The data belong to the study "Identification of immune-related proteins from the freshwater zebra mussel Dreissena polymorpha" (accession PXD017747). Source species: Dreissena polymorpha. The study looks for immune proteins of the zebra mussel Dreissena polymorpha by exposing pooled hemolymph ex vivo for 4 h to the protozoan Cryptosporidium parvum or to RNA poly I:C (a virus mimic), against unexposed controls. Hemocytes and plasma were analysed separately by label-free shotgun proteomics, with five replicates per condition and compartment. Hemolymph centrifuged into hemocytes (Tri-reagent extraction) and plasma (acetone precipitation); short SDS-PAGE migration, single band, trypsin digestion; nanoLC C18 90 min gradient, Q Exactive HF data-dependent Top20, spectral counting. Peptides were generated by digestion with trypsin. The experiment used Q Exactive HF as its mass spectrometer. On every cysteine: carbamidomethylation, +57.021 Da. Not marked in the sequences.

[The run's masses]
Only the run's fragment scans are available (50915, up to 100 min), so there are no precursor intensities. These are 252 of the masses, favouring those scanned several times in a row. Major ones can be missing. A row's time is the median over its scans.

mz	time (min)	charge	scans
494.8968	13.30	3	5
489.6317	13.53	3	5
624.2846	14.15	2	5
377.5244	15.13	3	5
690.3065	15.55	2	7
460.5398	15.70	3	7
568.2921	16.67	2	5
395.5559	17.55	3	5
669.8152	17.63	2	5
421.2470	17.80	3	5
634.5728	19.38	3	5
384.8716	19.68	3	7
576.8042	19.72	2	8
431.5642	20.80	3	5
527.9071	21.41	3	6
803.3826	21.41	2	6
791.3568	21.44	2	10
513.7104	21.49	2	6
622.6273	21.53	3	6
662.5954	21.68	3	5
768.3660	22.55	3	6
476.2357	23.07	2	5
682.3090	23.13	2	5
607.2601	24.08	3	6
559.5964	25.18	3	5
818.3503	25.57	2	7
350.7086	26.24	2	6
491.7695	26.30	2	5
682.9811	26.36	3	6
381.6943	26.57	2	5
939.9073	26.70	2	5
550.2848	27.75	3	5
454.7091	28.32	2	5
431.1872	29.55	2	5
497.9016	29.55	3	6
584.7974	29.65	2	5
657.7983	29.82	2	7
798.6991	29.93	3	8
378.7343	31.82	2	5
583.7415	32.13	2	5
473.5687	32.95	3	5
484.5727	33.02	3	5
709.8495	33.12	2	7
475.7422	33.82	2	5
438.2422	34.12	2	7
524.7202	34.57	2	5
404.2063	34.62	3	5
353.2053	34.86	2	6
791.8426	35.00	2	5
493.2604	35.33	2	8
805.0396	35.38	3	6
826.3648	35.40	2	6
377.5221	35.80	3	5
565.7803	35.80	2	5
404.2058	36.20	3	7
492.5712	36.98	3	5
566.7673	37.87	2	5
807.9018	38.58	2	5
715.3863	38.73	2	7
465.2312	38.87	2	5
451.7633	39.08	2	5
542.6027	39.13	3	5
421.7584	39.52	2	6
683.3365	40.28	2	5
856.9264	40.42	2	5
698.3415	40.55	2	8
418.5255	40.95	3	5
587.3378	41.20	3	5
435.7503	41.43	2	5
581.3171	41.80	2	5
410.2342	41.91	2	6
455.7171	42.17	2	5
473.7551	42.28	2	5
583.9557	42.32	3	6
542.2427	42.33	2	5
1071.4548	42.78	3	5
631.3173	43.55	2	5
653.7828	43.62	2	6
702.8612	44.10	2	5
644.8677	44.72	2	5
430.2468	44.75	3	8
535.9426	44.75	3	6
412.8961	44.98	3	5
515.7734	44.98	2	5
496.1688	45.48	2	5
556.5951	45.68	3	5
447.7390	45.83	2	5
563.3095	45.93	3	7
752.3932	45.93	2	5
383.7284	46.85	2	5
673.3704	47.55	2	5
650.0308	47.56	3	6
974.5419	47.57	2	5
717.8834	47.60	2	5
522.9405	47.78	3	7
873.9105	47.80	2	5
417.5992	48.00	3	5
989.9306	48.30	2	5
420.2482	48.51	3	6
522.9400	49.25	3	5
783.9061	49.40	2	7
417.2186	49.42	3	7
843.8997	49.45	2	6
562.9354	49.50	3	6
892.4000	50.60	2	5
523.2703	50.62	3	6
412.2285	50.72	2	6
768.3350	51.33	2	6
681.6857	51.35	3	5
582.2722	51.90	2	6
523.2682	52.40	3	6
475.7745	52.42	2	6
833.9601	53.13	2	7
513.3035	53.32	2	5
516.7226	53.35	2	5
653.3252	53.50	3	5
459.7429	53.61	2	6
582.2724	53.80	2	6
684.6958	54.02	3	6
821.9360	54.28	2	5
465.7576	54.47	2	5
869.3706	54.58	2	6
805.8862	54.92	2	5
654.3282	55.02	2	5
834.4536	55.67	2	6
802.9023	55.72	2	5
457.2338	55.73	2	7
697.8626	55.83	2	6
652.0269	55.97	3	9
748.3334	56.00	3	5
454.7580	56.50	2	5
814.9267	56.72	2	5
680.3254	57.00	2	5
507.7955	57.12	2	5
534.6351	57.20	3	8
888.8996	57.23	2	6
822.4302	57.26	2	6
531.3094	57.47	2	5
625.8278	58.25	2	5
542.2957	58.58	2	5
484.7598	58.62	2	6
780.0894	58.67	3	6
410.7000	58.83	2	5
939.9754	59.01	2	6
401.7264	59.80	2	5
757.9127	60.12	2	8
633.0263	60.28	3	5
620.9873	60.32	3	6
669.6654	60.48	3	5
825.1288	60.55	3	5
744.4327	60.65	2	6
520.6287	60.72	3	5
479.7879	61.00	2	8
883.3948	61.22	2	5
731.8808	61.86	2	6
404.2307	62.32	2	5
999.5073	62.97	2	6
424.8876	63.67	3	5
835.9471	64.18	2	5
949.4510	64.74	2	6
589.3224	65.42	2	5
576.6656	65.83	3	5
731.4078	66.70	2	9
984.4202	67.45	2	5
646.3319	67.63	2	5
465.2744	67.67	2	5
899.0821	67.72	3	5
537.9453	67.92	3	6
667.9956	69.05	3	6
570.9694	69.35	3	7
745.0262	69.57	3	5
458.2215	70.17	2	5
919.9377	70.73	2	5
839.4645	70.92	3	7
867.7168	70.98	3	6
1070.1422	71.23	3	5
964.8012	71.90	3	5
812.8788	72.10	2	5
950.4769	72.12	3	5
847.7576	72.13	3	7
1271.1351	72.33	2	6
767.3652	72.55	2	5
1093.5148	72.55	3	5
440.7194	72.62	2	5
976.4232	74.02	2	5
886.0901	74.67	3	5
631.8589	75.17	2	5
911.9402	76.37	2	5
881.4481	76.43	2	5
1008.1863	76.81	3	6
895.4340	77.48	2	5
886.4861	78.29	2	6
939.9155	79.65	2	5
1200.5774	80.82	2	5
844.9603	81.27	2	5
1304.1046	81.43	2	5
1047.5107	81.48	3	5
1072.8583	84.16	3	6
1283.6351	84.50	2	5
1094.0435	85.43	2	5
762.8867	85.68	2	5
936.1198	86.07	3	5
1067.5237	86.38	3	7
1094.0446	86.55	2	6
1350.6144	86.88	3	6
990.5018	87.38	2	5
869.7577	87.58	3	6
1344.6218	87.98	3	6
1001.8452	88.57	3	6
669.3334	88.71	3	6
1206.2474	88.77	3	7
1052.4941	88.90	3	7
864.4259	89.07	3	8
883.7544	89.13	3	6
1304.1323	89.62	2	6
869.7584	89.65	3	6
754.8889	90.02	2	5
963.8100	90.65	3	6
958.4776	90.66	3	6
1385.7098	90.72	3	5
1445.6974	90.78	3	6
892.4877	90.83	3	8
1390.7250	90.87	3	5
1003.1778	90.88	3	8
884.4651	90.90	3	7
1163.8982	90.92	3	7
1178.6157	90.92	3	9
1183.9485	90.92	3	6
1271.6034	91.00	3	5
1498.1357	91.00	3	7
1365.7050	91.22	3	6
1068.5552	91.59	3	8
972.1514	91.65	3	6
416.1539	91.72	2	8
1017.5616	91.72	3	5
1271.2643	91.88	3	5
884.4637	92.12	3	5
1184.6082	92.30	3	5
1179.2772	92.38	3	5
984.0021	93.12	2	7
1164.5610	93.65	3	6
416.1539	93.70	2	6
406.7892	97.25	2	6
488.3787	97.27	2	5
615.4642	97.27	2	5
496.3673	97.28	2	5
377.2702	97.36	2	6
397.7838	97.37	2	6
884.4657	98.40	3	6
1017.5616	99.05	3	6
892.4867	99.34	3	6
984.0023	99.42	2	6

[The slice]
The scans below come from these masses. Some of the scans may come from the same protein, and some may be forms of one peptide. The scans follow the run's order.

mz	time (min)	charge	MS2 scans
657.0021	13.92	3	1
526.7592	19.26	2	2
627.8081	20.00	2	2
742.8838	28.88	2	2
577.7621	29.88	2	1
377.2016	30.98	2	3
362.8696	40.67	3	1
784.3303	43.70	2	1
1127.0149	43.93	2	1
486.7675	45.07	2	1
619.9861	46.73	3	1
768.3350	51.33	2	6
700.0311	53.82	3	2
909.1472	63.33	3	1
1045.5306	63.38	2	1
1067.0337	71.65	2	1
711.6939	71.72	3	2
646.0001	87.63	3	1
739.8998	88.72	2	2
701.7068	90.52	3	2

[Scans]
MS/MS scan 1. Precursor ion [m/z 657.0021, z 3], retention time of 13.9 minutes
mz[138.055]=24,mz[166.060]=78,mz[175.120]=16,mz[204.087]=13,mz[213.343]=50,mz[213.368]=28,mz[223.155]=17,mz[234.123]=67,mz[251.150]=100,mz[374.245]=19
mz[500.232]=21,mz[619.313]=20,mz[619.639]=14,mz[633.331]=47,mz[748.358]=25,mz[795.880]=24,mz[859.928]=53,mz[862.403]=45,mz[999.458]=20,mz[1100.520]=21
Peak annotations:
251.15,b2
859.93,y15²⁺
633.33,y6
862.40,y8
748.36,y7
795.88,y14²⁺
500.23,y9²⁺
1100.52,y10
999.46,y9
374.25,y3
223.16,a2
175.12,y1
Top candidate: IHKDVLYTHNDSGDKAR
Estimated confidence: 99%
Close rivals: none in contention
Source protein: Uncharacterized protein (DPMN_098192, A0A9D4LBL9)

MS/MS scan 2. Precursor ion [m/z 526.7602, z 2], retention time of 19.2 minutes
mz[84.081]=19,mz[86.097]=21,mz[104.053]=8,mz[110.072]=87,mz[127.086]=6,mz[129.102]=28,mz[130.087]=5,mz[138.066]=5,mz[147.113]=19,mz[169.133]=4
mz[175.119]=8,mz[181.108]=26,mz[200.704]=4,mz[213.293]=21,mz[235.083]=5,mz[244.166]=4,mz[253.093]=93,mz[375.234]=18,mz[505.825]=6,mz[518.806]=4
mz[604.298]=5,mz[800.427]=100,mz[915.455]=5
Peak annotations:
800.43,y8
253.09,b2
110.07,immonium H
86.10,immonium L/I
375.23,y3
175.12,y1
235.08,b2-H2O
604.30,y6
915.46,y9
Top candidate: HDPVGGDISR
Estimated confidence: 99%
Close rivals: none in contention
Source protein: Uncharacterized protein (DPMN_098192, A0A9D4LBL9)

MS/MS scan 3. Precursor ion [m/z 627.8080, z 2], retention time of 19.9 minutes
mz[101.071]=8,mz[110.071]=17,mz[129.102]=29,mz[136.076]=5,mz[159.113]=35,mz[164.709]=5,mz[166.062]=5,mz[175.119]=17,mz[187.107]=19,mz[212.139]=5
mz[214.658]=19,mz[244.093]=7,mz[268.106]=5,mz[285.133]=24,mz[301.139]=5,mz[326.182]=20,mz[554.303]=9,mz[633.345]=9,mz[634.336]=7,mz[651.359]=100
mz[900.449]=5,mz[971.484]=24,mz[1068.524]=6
Peak annotations:
651.36,y7
159.11,a2
326.18,y7²⁺
187.11,b2
175.12,y1
554.30,y6
101.07,immonium Q
244.09,int(QD)
634.34,y7-NH3
Top candidate: SVSSQDPPGGAPR
Estimated confidence: 90%
Close rivals: none in contention
Source protein: ENPP1-3/EXOG-like endonuclease/phosphodiesterase domain-containing protein (DPMN_104842, A0A9D4HG39)

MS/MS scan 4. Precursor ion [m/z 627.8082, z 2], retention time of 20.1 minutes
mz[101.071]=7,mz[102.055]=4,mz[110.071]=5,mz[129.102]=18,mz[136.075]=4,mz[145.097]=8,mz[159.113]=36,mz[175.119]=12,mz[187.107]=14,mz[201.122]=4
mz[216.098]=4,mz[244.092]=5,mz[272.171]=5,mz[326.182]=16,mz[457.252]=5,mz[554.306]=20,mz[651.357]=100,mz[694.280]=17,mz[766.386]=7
Same precursor as scan 3 and at about the same time. The peaks in common include scan 3's b2, y1, y6, y7 and y7²⁺.
Peak annotations:
651.36,y7
159.11,a2
554.31,y6
326.18,y7²⁺
187.11,b2
175.12,y1
766.39,y8
101.07,immonium Q
244.09,int(QD)
272.17,y2
457.25,y5
216.10,int(SQ)
Top candidate: SVSSQDPPGGAPR
Estimated confidence: 99%
Close rivals: none in contention
Source protein: ENPP1-3/EXOG-like endonuclease/phosphodiesterase domain-containing protein (DPMN_104842, A0A9D4HG39)

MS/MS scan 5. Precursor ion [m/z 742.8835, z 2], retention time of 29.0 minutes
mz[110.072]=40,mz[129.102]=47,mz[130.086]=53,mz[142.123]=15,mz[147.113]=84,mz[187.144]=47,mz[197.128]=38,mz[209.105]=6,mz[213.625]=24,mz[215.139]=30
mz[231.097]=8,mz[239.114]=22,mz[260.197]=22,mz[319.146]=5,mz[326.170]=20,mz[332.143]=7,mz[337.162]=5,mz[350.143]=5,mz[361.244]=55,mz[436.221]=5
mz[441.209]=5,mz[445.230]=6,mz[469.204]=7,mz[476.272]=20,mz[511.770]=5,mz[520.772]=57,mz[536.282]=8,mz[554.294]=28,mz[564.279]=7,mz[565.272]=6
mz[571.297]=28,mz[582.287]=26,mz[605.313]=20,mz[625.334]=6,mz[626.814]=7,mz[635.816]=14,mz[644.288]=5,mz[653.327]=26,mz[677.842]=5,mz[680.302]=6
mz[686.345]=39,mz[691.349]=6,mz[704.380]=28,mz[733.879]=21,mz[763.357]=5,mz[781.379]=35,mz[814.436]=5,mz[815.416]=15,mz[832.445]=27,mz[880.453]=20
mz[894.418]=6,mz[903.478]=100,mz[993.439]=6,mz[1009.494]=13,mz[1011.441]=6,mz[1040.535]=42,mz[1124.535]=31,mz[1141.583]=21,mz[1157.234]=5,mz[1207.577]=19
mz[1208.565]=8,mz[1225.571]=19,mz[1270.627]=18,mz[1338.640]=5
Peak annotations:
903.48,y8
147.11,y1
520.77,y9²⁺
361.24,y3
130.09,y1-NH3
187.14,a2
129.10,y1-H2O
1040.54,y9
110.07,immonium H
686.35,y12²⁺
197.13,b2-H2O
781.38,b7
215.14,b2
554.29,a5
704.38,y6
571.30,y10²⁺
832.45,y7
653.33,b6
582.29,b5
239.11,int(TH)
260.20,y2
733.88,precursor-H2O²⁺
1141.58,y10
326.17,b3-H2O
605.31,y5
880.45,b8
476.27,y4
1225.57,b11
1270.63,y11
815.42,y7-NH3
635.82,y11²⁺
1009.49,b9
231.10,int(TE)
332.14,int(TET)
469.20,int(TETH)
626.81,y11-H2O²⁺
564.28,b5-H2O
445.23,b4
625.33,a6
209.11,int(HA)
337.16,int(HAQ)
814.44,y7-H2O
511.77,y9-H2O²⁺
Top candidate: ITETHAQVEDTLK
Estimated confidence: 99%
Close rivals: none in contention
Source protein: Uncharacterized protein (DPMN_144284, A0A9D4GFB3)

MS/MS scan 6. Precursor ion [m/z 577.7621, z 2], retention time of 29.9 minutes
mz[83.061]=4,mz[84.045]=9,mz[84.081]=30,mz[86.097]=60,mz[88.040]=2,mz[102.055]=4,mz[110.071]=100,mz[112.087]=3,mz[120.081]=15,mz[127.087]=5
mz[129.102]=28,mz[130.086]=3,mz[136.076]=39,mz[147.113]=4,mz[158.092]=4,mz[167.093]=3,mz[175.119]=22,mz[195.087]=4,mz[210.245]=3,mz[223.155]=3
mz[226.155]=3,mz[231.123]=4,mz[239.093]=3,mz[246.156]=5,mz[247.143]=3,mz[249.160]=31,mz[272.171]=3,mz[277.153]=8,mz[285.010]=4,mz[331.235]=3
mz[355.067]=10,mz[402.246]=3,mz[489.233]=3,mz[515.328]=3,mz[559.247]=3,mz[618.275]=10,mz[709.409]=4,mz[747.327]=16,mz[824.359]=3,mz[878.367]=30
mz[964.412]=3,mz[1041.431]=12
Peak annotations:
86.10,immonium L/I
136.08,immonium Y
249.16,a2
878.37,y7
175.12,y1
747.33,y6
1041.43,y8
84.05,immonium E-H2O
277.15,b2
246.16,y2
102.06,immonium E
158.09,y1-NH3
112.09,immonium R-NH3
Top candidate: IYMEENEAR
Estimated confidence: 99%
Close rivals: none in contention
Source protein: ENPP1-3/EXOG-like endonuclease/phosphodiesterase domain-containing protein (DPMN_104842, A0A9D4HG39)

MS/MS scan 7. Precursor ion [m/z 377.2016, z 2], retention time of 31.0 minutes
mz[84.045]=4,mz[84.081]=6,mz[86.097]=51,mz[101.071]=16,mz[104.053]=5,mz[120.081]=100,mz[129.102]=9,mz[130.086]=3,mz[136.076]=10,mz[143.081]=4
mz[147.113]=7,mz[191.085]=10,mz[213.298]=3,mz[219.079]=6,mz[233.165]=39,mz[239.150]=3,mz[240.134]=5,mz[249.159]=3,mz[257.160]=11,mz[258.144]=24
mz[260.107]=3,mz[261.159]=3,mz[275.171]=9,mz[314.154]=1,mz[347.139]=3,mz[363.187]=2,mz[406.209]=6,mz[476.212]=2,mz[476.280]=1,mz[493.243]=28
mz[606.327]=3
Peak annotations: nothing assigned
Top candidate: none found

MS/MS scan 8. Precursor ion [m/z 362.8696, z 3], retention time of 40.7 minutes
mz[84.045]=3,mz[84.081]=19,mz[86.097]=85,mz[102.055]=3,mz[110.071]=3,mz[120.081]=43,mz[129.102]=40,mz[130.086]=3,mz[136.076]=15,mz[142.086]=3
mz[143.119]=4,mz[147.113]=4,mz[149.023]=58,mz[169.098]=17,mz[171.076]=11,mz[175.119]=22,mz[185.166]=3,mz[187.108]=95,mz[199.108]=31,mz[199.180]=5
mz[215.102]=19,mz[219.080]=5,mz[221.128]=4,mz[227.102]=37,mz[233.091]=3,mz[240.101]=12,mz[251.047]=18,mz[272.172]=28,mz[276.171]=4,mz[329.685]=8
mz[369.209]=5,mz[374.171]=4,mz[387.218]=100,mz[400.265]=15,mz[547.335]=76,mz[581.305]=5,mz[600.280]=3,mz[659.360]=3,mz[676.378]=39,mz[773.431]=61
Peak annotations:
387.22,y6²⁺
187.11,a2
547.34,y4
773.43,y6
120.08,immonium F
676.38,y5
227.10,int(PE)
199.11,int(PE-CO)
272.17,y2
175.12,y1
215.10,b2
84.08,immonium K-NH3
400.27,y3
329.69,y5-H2O²⁺
276.17,int(FK)
374.17,int(PEF)
102.06,immonium E
84.05,immonium E-H2O
Top candidate: VDVPEFKPR
Estimated confidence: 99%
Close rivals: none in contention
Source protein: E1 ubiquitin-activating enzyme (DPMN_121144, A0A9D4JP70)

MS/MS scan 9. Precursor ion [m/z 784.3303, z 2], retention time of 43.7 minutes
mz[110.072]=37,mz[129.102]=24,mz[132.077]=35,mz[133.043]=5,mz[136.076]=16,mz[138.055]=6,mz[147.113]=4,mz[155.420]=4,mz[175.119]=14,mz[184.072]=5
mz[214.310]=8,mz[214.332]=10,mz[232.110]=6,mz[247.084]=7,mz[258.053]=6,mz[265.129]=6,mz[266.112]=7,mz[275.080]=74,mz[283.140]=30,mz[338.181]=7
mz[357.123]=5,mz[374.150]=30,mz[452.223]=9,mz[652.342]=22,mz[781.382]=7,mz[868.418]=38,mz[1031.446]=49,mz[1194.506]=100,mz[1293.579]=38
Peak annotations:
1194.51,y9
275.08,b2
1031.45,y8
868.42,y7
1293.58,y10
374.15,b3
652.34,y5
136.08,immonium Y
175.12,y1
452.22,y3
338.18,y2
247.08,a2
781.38,y6
258.05,b2-NH3
133.04,immonium C(cam)
357.12,b3-NH3
Top candidate: NCVYM(diox)SESLNYR
Estimated confidence: 90%
Close rivals: none in contention
Source protein: C-type lectin domain-containing protein (DPMN_099169, A0A9D4LF39)

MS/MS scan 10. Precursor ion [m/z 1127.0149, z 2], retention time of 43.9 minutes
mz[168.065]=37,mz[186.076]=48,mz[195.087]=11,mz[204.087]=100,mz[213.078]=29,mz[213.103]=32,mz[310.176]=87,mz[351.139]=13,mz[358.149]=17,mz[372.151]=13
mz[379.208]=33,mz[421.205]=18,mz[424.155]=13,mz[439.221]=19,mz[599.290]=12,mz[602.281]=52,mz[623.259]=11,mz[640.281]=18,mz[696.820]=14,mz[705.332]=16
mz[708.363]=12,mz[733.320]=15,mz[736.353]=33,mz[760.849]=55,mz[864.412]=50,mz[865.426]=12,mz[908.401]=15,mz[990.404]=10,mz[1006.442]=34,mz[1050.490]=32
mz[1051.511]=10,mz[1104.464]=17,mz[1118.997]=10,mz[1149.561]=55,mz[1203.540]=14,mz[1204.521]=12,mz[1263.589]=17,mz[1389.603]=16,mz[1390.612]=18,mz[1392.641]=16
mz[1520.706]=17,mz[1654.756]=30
Peak annotations:
310.18,y2
1149.56,b9
760.85,b12²⁺
602.28,y4
864.41,b7
1006.44,y15²⁺
379.21,b3
736.35,b6
1050.49,b8
1654.76,y12
439.22,y3
421.21,y3-H2O
1390.61,y10+i
1520.71,b12
1104.46,y8
1263.59,b10
358.15,int(HGY)
1392.64,b11
1389.60,y10
733.32,y5
696.82,b11²⁺
1203.54,y9
424.16,int(MYE)
372.15,int(NEQ)
599.29,b5
195.09,int(HG)
990.40,y7
Top candidate: IQHGYHQWVNEQMYEYK
Estimated confidence: 99%
Close rivals: none in contention
Source protein: C-type lectin domain-containing protein (DPMN_099169, A0A9D4LF39)

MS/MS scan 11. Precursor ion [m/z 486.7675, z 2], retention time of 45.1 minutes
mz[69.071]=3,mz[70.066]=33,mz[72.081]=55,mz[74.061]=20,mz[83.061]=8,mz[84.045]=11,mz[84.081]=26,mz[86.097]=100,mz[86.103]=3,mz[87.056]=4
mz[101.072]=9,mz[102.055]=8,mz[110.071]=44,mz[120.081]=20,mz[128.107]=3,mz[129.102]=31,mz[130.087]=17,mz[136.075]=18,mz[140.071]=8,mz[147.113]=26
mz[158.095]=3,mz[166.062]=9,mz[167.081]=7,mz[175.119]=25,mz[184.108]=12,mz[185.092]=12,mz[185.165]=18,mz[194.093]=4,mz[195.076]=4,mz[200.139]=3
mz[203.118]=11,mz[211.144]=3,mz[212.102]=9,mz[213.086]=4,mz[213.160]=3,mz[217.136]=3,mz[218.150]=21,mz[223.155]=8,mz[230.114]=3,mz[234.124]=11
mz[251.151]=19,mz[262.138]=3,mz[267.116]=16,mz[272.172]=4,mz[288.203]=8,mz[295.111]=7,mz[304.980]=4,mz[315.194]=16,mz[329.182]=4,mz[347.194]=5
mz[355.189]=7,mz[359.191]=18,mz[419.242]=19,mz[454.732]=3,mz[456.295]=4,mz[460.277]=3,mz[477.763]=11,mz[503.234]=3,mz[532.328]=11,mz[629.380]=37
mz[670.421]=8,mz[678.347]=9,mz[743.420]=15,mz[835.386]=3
Peak annotations:
86.10,immonium L/I
629.38,y5
70.07,immonium P
175.12,y1
74.06,immonium T
419.24,y3
315.19,y5²⁺
743.42,y6
84.05,immonium Q-NH3
477.76,precursor-H2O²⁺
532.33,y4
212.10,b2-H2O
101.07,a1
288.20,y2
87.06,immonium N
213.09,b2-NH3
230.11,b2
158.10,y1-NH3
Top candidate: QTNPLMIR
Estimated confidence: 99%
Close rivals: none in contention
Source protein: Prolyl endopeptidase (DPMN_021458, A0A9D4S9Z4)

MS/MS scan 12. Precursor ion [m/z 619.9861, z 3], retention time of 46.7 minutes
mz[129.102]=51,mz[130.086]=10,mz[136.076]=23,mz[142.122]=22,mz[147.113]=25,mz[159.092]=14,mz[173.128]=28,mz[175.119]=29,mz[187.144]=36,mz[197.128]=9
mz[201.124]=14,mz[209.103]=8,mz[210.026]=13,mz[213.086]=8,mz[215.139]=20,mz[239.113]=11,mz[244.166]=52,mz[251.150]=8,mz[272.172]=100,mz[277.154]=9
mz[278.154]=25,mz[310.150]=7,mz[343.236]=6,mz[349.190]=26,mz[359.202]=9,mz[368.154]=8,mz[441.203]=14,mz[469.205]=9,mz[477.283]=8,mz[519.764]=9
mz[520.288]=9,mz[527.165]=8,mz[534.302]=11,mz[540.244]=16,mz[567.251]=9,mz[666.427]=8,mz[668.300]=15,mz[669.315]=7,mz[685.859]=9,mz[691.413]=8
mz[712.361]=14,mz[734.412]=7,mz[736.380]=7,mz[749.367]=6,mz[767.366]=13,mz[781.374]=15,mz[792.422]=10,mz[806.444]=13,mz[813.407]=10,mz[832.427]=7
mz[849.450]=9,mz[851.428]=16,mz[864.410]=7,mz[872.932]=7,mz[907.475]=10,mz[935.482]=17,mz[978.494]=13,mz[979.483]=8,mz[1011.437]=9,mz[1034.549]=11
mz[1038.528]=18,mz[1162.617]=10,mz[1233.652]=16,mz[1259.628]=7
Peak annotations: nothing assigned
Top candidate: no confident match

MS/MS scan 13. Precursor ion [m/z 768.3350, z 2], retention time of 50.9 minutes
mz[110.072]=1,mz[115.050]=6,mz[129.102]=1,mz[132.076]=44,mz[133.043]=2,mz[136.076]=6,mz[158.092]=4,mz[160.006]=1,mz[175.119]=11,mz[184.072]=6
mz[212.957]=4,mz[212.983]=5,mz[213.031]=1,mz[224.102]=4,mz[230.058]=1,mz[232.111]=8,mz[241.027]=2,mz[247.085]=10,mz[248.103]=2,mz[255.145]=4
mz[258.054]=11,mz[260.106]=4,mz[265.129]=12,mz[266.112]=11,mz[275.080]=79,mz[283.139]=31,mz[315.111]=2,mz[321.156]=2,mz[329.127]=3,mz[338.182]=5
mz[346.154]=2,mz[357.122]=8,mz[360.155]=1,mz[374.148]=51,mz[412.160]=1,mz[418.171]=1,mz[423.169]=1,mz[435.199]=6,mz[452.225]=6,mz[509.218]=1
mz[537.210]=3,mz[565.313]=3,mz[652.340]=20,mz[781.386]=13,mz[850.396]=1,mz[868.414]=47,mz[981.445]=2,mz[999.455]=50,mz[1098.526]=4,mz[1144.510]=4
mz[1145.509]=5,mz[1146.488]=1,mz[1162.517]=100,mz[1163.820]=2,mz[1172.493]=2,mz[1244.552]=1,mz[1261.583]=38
Relative to scan 9, the neutral mass is about 31.99 Da lighter. Shared peaks include scan 9's b2, b3, y1, y2, y3, y5, y6 and y7. Shifted by that mass: that scan's y8 to 999.46, y9 to 1162.52, y10 to 1261.58.
Peak annotations:
1162.52,y9
275.08,b2
374.15,b3
999.46,y8
868.41,y7
1261.58,y10
652.34,y5
781.39,y6
258.05,b2-NH3
175.12,y1
247.09,a2
232.11,int(CV-CO)
357.12,b3-NH3
452.23,y3
435.20,y3-NH3
136.08,immonium Y
338.18,y2
1145.51,y9-H2O+i
260.11,int(CV)
158.09,y1-NH3
1144.51,y9-H2O
537.21,b4
565.31,y4
133.04,immonium C(cam)
321.16,y2-NH3
981.45,y8-H2O
346.15,a3
423.17,int(CVY)
850.40,y7-H2O
1244.55,y10-NH3
509.22,a4
Top candidate: NCVYMSESLNYR
Estimated confidence: 99%
Close rivals: none in contention
Source protein: C-type lectin domain-containing protein (DPMN_099169, A0A9D4LF39)

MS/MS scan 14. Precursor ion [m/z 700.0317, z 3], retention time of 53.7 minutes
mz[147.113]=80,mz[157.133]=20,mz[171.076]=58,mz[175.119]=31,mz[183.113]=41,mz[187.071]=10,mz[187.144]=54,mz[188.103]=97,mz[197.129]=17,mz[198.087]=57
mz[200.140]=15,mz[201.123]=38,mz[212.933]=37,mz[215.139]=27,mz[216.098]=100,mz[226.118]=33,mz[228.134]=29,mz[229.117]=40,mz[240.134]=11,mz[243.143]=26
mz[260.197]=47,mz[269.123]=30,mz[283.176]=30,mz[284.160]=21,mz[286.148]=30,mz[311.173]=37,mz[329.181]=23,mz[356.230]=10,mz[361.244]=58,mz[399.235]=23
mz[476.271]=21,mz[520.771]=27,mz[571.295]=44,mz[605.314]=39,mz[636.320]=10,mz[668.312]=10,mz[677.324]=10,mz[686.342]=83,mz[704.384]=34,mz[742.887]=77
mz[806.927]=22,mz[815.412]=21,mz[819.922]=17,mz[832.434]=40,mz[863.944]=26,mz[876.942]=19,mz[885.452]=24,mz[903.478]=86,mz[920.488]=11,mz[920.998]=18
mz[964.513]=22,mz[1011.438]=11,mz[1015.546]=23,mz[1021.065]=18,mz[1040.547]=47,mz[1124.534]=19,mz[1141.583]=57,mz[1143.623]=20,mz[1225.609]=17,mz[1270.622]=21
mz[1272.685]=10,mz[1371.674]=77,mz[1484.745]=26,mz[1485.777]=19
Compared with scan 5, this peptide measures about 613.32 Da heavier. Shared peaks include scan 5's y6, y7, y8, y9²⁺, y10, y10²⁺, y11 and y12²⁺.
Peak annotations:
216.10,b2
188.10,a2
903.48,y8
686.34,y12²⁺
147.11,y1
1371.67,y12
742.89,y13²⁺
361.24,y3
1141.58,y10
198.09,b2-H2O
187.14,int(TL-CO)
260.20,y2
571.30,y10²⁺
229.12,int(VE)
832.43,y7
605.31,y5
201.12,int(VE-CO)
311.17,b3-H2O
704.38,y6
286.15,int(NK(carb))
228.13,int(LN)
215.14,int(TL)
520.77,y9²⁺
1484.75,y13
885.45,y15²⁺
399.24,int(LNK(carb))
329.18,b3
476.27,y4
815.41,y7-NH3
1270.62,y11
876.94,y15-NH3²⁺
197.13,int(TL-H2O)
819.92,y14-NH3²⁺
200.14,int(LN-CO)
Top candidate: NTLNK(carb)ITETHAQVEDTLK
Estimated confidence: 90%
Close rivals: none in contention
Source protein: Uncharacterized protein (DPMN_144284, A0A9D4GFB3)

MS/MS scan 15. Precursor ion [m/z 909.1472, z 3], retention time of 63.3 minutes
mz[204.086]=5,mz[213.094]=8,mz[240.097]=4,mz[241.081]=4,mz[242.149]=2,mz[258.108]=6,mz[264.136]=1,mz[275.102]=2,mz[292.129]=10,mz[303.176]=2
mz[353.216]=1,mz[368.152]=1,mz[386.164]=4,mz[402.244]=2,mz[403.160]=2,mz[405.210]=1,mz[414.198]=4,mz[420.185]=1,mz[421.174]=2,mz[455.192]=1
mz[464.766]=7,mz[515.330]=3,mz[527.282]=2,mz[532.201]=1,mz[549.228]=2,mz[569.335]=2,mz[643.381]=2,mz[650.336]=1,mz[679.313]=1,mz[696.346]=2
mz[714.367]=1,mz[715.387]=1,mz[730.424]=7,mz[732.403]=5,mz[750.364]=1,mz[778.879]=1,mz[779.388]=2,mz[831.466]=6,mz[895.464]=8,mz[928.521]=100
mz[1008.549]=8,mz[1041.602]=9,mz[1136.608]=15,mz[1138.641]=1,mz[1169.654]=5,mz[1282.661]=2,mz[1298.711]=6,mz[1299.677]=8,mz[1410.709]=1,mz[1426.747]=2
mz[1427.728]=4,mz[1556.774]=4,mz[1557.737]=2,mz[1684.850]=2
Peak annotations:
928.52,y8
1136.61,b9
292.13,int(QY)
1041.60,y9
1299.68,b10
1008.55,b8
895.46,b7
730.42,y6
464.77,y8²⁺
1298.71,y11
258.11,int(QE)
831.47,y7
732.40,b6
1169.65,y10
240.10,int(QE-H2O)
386.16,int(QEQ)
414.20,int(PTSQ)
1556.77,b12
1427.73,b11
515.33,y4
242.15,int(LQ)
303.18,y2
527.28,int(PTSQL)
549.23,int(QYQE)
402.24,y3
403.16,int(YQE-H2O)
1282.66,b10-NH3
779.39,b12²⁺+i
1426.75,y12
569.34,b5
1684.85,b13
643.38,y5
421.17,int(YQE)
405.21,int(YLQ)
1410.71,b11-NH3
715.39,b6-NH3
368.15,int(QEQ-H2O)
455.19,int(QYY)
650.34,b10²⁺
420.19,int(QQY)
778.88,b12²⁺
714.37,b11²⁺
Top candidate: KLAQQYYLQYQEQIPTSQLVQR
Estimated confidence: 99%
Close rivals: none in contention
Source protein: Proteasome subunit alpha type (DPMN_075789, A0A9D3YL62)

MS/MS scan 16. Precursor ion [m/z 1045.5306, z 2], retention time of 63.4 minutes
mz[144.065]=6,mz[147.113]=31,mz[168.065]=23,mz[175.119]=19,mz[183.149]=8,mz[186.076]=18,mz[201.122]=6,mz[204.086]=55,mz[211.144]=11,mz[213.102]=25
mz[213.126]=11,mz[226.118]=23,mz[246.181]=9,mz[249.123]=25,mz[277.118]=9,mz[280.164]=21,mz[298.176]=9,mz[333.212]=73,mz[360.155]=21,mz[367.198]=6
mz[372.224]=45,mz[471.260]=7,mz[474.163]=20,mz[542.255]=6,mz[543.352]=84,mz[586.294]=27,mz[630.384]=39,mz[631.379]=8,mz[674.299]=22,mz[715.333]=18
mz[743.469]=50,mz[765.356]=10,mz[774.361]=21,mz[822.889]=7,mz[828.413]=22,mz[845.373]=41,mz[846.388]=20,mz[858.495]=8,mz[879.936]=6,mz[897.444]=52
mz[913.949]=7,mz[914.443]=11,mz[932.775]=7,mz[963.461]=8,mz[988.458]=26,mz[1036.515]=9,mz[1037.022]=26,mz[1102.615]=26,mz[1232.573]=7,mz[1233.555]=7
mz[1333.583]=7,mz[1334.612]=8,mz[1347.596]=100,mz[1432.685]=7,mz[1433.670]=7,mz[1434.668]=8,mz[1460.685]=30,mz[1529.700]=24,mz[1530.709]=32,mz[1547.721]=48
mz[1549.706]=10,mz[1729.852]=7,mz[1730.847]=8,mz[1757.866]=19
Peak annotations:
1347.60,b11
543.35,y5
333.21,y3
743.47,y7
1547.72,b13
630.38,y6
1530.71,b13-NH3
147.11,y1
1460.69,b12
586.29,b5
1037.02,precursor-NH3²⁺
1102.62,y10
988.46,b8
1529.70,b13-H2O
828.41,b7
674.30,b11²⁺
280.16,int(ISP-H2O)
360.16,int(PFD)
774.36,b13²⁺
1757.87,b15
715.33,b6
211.14,int(PI)
914.44,b16-NH3²⁺
765.36,b13-H2O²⁺
1036.52,precursor-H2O²⁺
246.18,y2
298.18,int(ISP)
963.46,b17-H2O²⁺
1730.85,a15+i
858.50,y8
183.15,int(PI-CO)
1432.69,a12
822.89,b14²⁺
1729.85,a15
913.95,b16-H2O²⁺
471.26,b4
1232.57,b10
201.12,int(IS)
Top candidate: KARDDELCPFDISPISVK
Estimated confidence: 99%
Close rivals: none in contention
Source protein: Alpha-macroglobulin-like TED domain-containing protein (DPMN_022714, A0A9D4NPS0)

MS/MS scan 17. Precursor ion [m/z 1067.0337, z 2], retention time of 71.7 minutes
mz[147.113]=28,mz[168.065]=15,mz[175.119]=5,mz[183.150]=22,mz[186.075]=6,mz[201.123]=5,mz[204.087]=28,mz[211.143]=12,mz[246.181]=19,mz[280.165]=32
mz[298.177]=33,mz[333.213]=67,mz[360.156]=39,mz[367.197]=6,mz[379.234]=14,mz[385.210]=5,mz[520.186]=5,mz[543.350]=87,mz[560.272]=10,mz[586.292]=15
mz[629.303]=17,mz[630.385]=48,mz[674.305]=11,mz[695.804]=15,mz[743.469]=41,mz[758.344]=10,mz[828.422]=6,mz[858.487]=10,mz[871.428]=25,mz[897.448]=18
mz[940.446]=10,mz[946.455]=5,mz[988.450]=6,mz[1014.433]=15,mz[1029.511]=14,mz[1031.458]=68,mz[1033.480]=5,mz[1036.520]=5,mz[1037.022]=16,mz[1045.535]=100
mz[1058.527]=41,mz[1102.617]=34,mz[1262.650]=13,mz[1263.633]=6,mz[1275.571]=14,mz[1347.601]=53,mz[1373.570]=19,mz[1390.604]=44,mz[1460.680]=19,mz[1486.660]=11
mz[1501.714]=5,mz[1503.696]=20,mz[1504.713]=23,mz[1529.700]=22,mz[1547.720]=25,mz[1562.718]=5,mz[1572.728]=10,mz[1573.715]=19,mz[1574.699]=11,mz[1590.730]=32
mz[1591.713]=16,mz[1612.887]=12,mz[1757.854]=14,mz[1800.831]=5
Relative to scan 16, this peptide measures about 43.01 Da heavier. The peaks in common include that scan's y1, y2, y3, y5, y6, y7, y8 and y10. Shifted by that mass: scan 16's b5 to 629.30, b6 to 758.34, b7 to 871.43, b8 to 1031.46, b10 to 1275.57.
Peak annotations:
543.35,y5
1031.46,b8
333.21,y3
630.39,y6
1390.60,b11
1058.53,precursor-NH3²⁺
743.47,y7
360.16,int(PFD)
1102.62,y10
298.18,int(ISP)
280.17,int(ISP-H2O)
1590.73,b13
147.11,y1
871.43,b7
183.15,int(PI-CO)
1503.70,b12
246.18,y2
1373.57,b11-NH3
1573.72,b13-NH3
629.30,b5
1014.43,b8-NH3
695.80,b11²⁺
1275.57,b10
1262.65,y11
211.14,int(PI)
1486.66,b12-NH3
858.49,y8
560.27,int(PFDIS)
758.34,b6
1572.73,b13-H2O
520.19,int(CPFD)
1562.72,a13
201.12,int(IS)
385.21,int(SPIS)
Top candidate: K(carb)ARDDELCPFDISPISVK
Estimated confidence: 75%
Close rivals: (carb)-KARDDELCPFDISPISVK 5%; other 20%
These differ only in where the modification sits.
Source protein: Alpha-macroglobulin-like TED domain-containing protein (DPMN_022714, A0A9D4NPS0), if the peptide is right

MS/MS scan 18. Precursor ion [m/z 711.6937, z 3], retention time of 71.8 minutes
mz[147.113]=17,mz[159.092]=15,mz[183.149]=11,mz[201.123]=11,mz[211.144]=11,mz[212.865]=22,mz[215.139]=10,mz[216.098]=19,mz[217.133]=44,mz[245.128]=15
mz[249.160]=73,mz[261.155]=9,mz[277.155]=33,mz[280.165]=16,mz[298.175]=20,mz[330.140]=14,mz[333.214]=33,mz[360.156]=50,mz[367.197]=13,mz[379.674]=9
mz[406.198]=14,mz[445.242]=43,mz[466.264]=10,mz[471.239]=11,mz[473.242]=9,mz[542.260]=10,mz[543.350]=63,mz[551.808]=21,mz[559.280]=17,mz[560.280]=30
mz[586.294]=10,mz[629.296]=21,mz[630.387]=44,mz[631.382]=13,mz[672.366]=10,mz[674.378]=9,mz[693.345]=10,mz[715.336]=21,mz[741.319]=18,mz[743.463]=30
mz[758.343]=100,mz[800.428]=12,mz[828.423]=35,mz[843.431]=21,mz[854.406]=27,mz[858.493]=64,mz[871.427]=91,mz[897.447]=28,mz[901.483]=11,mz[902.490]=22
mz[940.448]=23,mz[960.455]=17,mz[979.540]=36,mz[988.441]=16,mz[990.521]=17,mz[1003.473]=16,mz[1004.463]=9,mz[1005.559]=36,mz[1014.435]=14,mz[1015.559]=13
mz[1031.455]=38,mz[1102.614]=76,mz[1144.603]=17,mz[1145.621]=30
Compared with scan 16, this peptide measures about 43.01 Da heavier. The peaks in common include that scan's y1, y3, y5, y6, y7, y8 and y10. Moved by the same mass: scan 16's b5 to 629.30, b6 to 758.34, b7 to 871.43, b8 to 1031.46.
Peak annotations:
758.34,b6
871.43,b7
1102.61,y10
858.49,y8
543.35,y5
360.16,int(PFD)
217.13,int(PF-CO)
630.39,y6
1031.46,b8
1005.56,y9
333.21,y3
743.46,y7
854.41,b7-NH3
551.81,y10²⁺
843.43,a7
629.30,b5
298.18,int(ISP)
741.32,b6-NH3
147.11,y1
280.17,int(ISP-H2O)
245.13,int(PF)
1014.44,b8-NH3
201.12,int(IS)
183.15,int(PI-CO)
211.14,int(PI)
215.14,y4-NH3²⁺
379.67,b6²⁺
473.24,int(PFDI)
Top candidate: K(carb)ARDDELCPFDISPISVK
Estimated confidence: 85%
Close rivals: other 15%
Source protein: Alpha-macroglobulin-like TED domain-containing protein (DPMN_022714, A0A9D4NPS0)

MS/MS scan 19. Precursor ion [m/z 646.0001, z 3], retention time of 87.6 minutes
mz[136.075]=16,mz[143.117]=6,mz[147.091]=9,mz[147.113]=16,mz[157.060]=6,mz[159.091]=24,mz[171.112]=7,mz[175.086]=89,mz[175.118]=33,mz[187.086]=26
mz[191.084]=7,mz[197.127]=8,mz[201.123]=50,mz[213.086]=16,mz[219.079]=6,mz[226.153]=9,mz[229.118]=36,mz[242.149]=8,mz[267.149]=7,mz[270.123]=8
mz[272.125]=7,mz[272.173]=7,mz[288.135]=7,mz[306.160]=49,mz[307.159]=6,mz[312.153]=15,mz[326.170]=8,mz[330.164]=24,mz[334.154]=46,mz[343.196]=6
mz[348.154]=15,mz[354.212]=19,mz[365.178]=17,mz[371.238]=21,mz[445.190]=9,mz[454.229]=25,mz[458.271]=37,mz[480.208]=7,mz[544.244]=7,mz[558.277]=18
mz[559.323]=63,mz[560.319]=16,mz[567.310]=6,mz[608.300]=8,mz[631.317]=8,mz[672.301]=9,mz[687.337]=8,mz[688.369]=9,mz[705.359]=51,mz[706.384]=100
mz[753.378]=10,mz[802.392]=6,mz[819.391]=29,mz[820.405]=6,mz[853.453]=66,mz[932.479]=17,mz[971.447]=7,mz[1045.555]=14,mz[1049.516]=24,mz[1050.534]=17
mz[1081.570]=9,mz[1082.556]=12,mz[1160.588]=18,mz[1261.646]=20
Peak annotations:
705.36,y5
306.16,a2
334.15,b2
819.39,y6
330.16,int(DIT)
159.09,immonium W
1261.65,y10
1160.59,y9
932.48,y7
365.18,y2
147.11,y1
348.15,y2-NH3
312.15,int(DIT-H2O)
1045.56,y8
445.19,int(DITD)
631.32,y10²⁺
608.30,y4
687.34,y5-H2O
544.24,b4-H2O
480.21,y3
Top candidate: FWLDITDLLNPKDW(diox)K
Estimated confidence: 70%
Close rivals: FWIDITDLLNPKDW(diox)K 20%
The I/L forms fit the peaks equally well.
Source protein: C-type lectin domain-containing protein (DPMN_099169, A0A9D4LF39)

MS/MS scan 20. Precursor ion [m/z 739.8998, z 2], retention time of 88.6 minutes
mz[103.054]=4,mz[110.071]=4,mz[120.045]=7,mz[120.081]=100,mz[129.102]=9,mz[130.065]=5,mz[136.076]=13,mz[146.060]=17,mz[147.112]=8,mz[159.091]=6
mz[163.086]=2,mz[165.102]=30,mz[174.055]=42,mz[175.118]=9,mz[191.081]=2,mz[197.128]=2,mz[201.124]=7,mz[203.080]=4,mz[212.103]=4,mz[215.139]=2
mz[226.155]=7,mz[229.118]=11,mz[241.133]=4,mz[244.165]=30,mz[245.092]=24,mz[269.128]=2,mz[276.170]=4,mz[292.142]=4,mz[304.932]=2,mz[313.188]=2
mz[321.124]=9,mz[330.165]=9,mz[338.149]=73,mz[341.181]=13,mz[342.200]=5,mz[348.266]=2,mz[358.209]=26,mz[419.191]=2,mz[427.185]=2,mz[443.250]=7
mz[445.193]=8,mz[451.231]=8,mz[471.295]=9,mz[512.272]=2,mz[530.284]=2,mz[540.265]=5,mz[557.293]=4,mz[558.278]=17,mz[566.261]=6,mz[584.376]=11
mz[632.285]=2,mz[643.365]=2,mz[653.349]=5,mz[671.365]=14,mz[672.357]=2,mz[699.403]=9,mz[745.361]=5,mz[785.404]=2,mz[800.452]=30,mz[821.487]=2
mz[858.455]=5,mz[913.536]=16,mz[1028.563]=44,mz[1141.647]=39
Peak annotations:
120.08,immonium F
338.15,b2
1028.56,y9
1141.65,y10
244.17,y2
800.45,y7
358.21,y3
913.54,y8
341.18,y3-NH3
584.38,y5
229.12,int(LD)
129.10,y1-H2O
330.17,int(DIT)
471.30,y4
699.40,y6
451.23,b3
445.19,int(DITD)
147.11,y1
443.25,int(LDIT)
226.16,y2-H2O
201.12,int(LD-CO)
159.09,immonium W
566.26,b4
342.20,int(LDI)
212.10,int(NP)
419.19,int(W(kyn)LD)
215.14,int(IT)
197.13,int(IT-H2O)
Top candidate: FW(kyn)LDITDLLNPK
Estimated confidence: 65%
Close rivals: FW(kyn)IDITDLLNPK 20%
The I/L forms fit the peaks equally well.
Source protein: C-type lectin domain-containing protein (DPMN_099169, A0A9D4LF39)

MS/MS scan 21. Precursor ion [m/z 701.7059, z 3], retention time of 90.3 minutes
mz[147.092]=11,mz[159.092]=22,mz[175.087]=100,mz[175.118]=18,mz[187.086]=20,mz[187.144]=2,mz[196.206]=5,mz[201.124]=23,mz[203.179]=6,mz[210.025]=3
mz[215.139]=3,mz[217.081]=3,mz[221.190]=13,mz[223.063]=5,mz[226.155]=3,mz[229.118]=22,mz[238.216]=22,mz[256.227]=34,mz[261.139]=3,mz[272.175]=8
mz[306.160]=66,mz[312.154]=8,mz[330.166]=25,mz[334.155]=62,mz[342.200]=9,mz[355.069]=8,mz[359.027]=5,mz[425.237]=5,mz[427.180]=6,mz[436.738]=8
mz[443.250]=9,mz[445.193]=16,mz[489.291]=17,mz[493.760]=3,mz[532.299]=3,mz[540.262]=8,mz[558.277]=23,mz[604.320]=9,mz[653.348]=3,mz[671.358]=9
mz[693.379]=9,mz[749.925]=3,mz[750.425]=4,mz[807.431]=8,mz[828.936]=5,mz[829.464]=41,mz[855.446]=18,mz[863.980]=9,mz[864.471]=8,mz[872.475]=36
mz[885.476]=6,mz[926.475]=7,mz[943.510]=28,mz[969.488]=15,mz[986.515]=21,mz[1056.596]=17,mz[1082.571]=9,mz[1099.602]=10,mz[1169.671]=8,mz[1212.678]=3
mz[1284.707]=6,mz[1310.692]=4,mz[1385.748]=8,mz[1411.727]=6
Peak annotations: nothing assigned
Top candidate: unidentified

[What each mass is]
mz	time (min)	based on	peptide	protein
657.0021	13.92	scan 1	IHKDVLYTHNDSGDKAR	Uncharacterized protein (A0A9D4LBL9)
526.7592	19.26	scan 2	HDPVGGDISR	Uncharacterized protein (A0A9D4LBL9)
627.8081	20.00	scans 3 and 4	SVSSQDPPGGAPR	ENPP1-3/EXOG-like endonuclease/phosphodiesterase domain-containing protein (A0A9D4HG39)
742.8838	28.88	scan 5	ITETHAQVEDTLK	Uncharacterized protein (A0A9D4GFB3)
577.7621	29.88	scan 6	IYMEENEAR	ENPP1-3/EXOG-like endonuclease/phosphodiesterase domain-containing protein (A0A9D4HG39)
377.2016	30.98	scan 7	not assigned	-
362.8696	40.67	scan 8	VDVPEFKPR	E1 ubiquitin-activating enzyme (A0A9D4JP70)
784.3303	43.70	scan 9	NCVYM(diox)SESLNYR	C-type lectin domain-containing protein (A0A9D4LF39)
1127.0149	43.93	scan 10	IQHGYHQWVNEQMYEYK	C-type lectin domain-containing protein (A0A9D4LF39)
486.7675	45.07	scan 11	QTNPLMIR	Prolyl endopeptidase (A0A9D4S9Z4)
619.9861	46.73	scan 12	not assigned	-
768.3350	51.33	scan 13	NCVYMSESLNYR	C-type lectin domain-containing protein (A0A9D4LF39)
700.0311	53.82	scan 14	NTLNK(carb)ITETHAQVEDTLK	Uncharacterized protein (A0A9D4GFB3)
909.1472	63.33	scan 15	KLAQQYYLQYQEQIPTSQLVQR	Proteasome subunit alpha type (A0A9D3YL62)
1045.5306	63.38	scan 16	KARDDELCPFDISPISVK	Alpha-macroglobulin-like TED domain-containing protein (A0A9D4NPS0)
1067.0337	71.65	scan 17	K(carb)ARDDELCPFDISPISVK (uncertain)	Alpha-macroglobulin-like TED domain-containing protein (A0A9D4NPS0), if the peptide is right
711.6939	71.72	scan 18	K(carb)ARDDELCPFDISPISVK	Alpha-macroglobulin-like TED domain-containing protein (A0A9D4NPS0)
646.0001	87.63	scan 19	FWLDITDLLNPKDW(diox)K (I or L uncertain)	C-type lectin domain-containing protein (A0A9D4LF39)
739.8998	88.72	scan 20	FW(kyn)LDITDLLNPK (I or L uncertain)	C-type lectin domain-containing protein (A0A9D4LF39)
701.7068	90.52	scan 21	not assigned	-

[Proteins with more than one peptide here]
- Scans 1 and 2: 2 peptides of Uncharacterized protein (DPMN_098192, A0A9D4LBL9). These scans cover residues 53-69 and 215-224 of its 304 residues.
- Scans 3, 4 and 6: 2 peptides of ENPP1-3/EXOG-like endonuclease/phosphodiesterase domain-containing protein (DPMN_104842, A0A9D4HG39). These scans cover residues 1984-1996 and 2188-2196 of its 2234 residues.
- Scans 5 and 14: 2 peptides of Uncharacterized protein (DPMN_144284, A0A9D4GFB3). These scans cover residues 49-66 of its 154 residues.
- Scans 9, 10, 13, 19 and 20: 4 peptides of C-type lectin domain-containing protein (DPMN_099169, A0A9D4LF39). These scans cover residues 86-100, 128-139 and 175-191 of its 200 residues.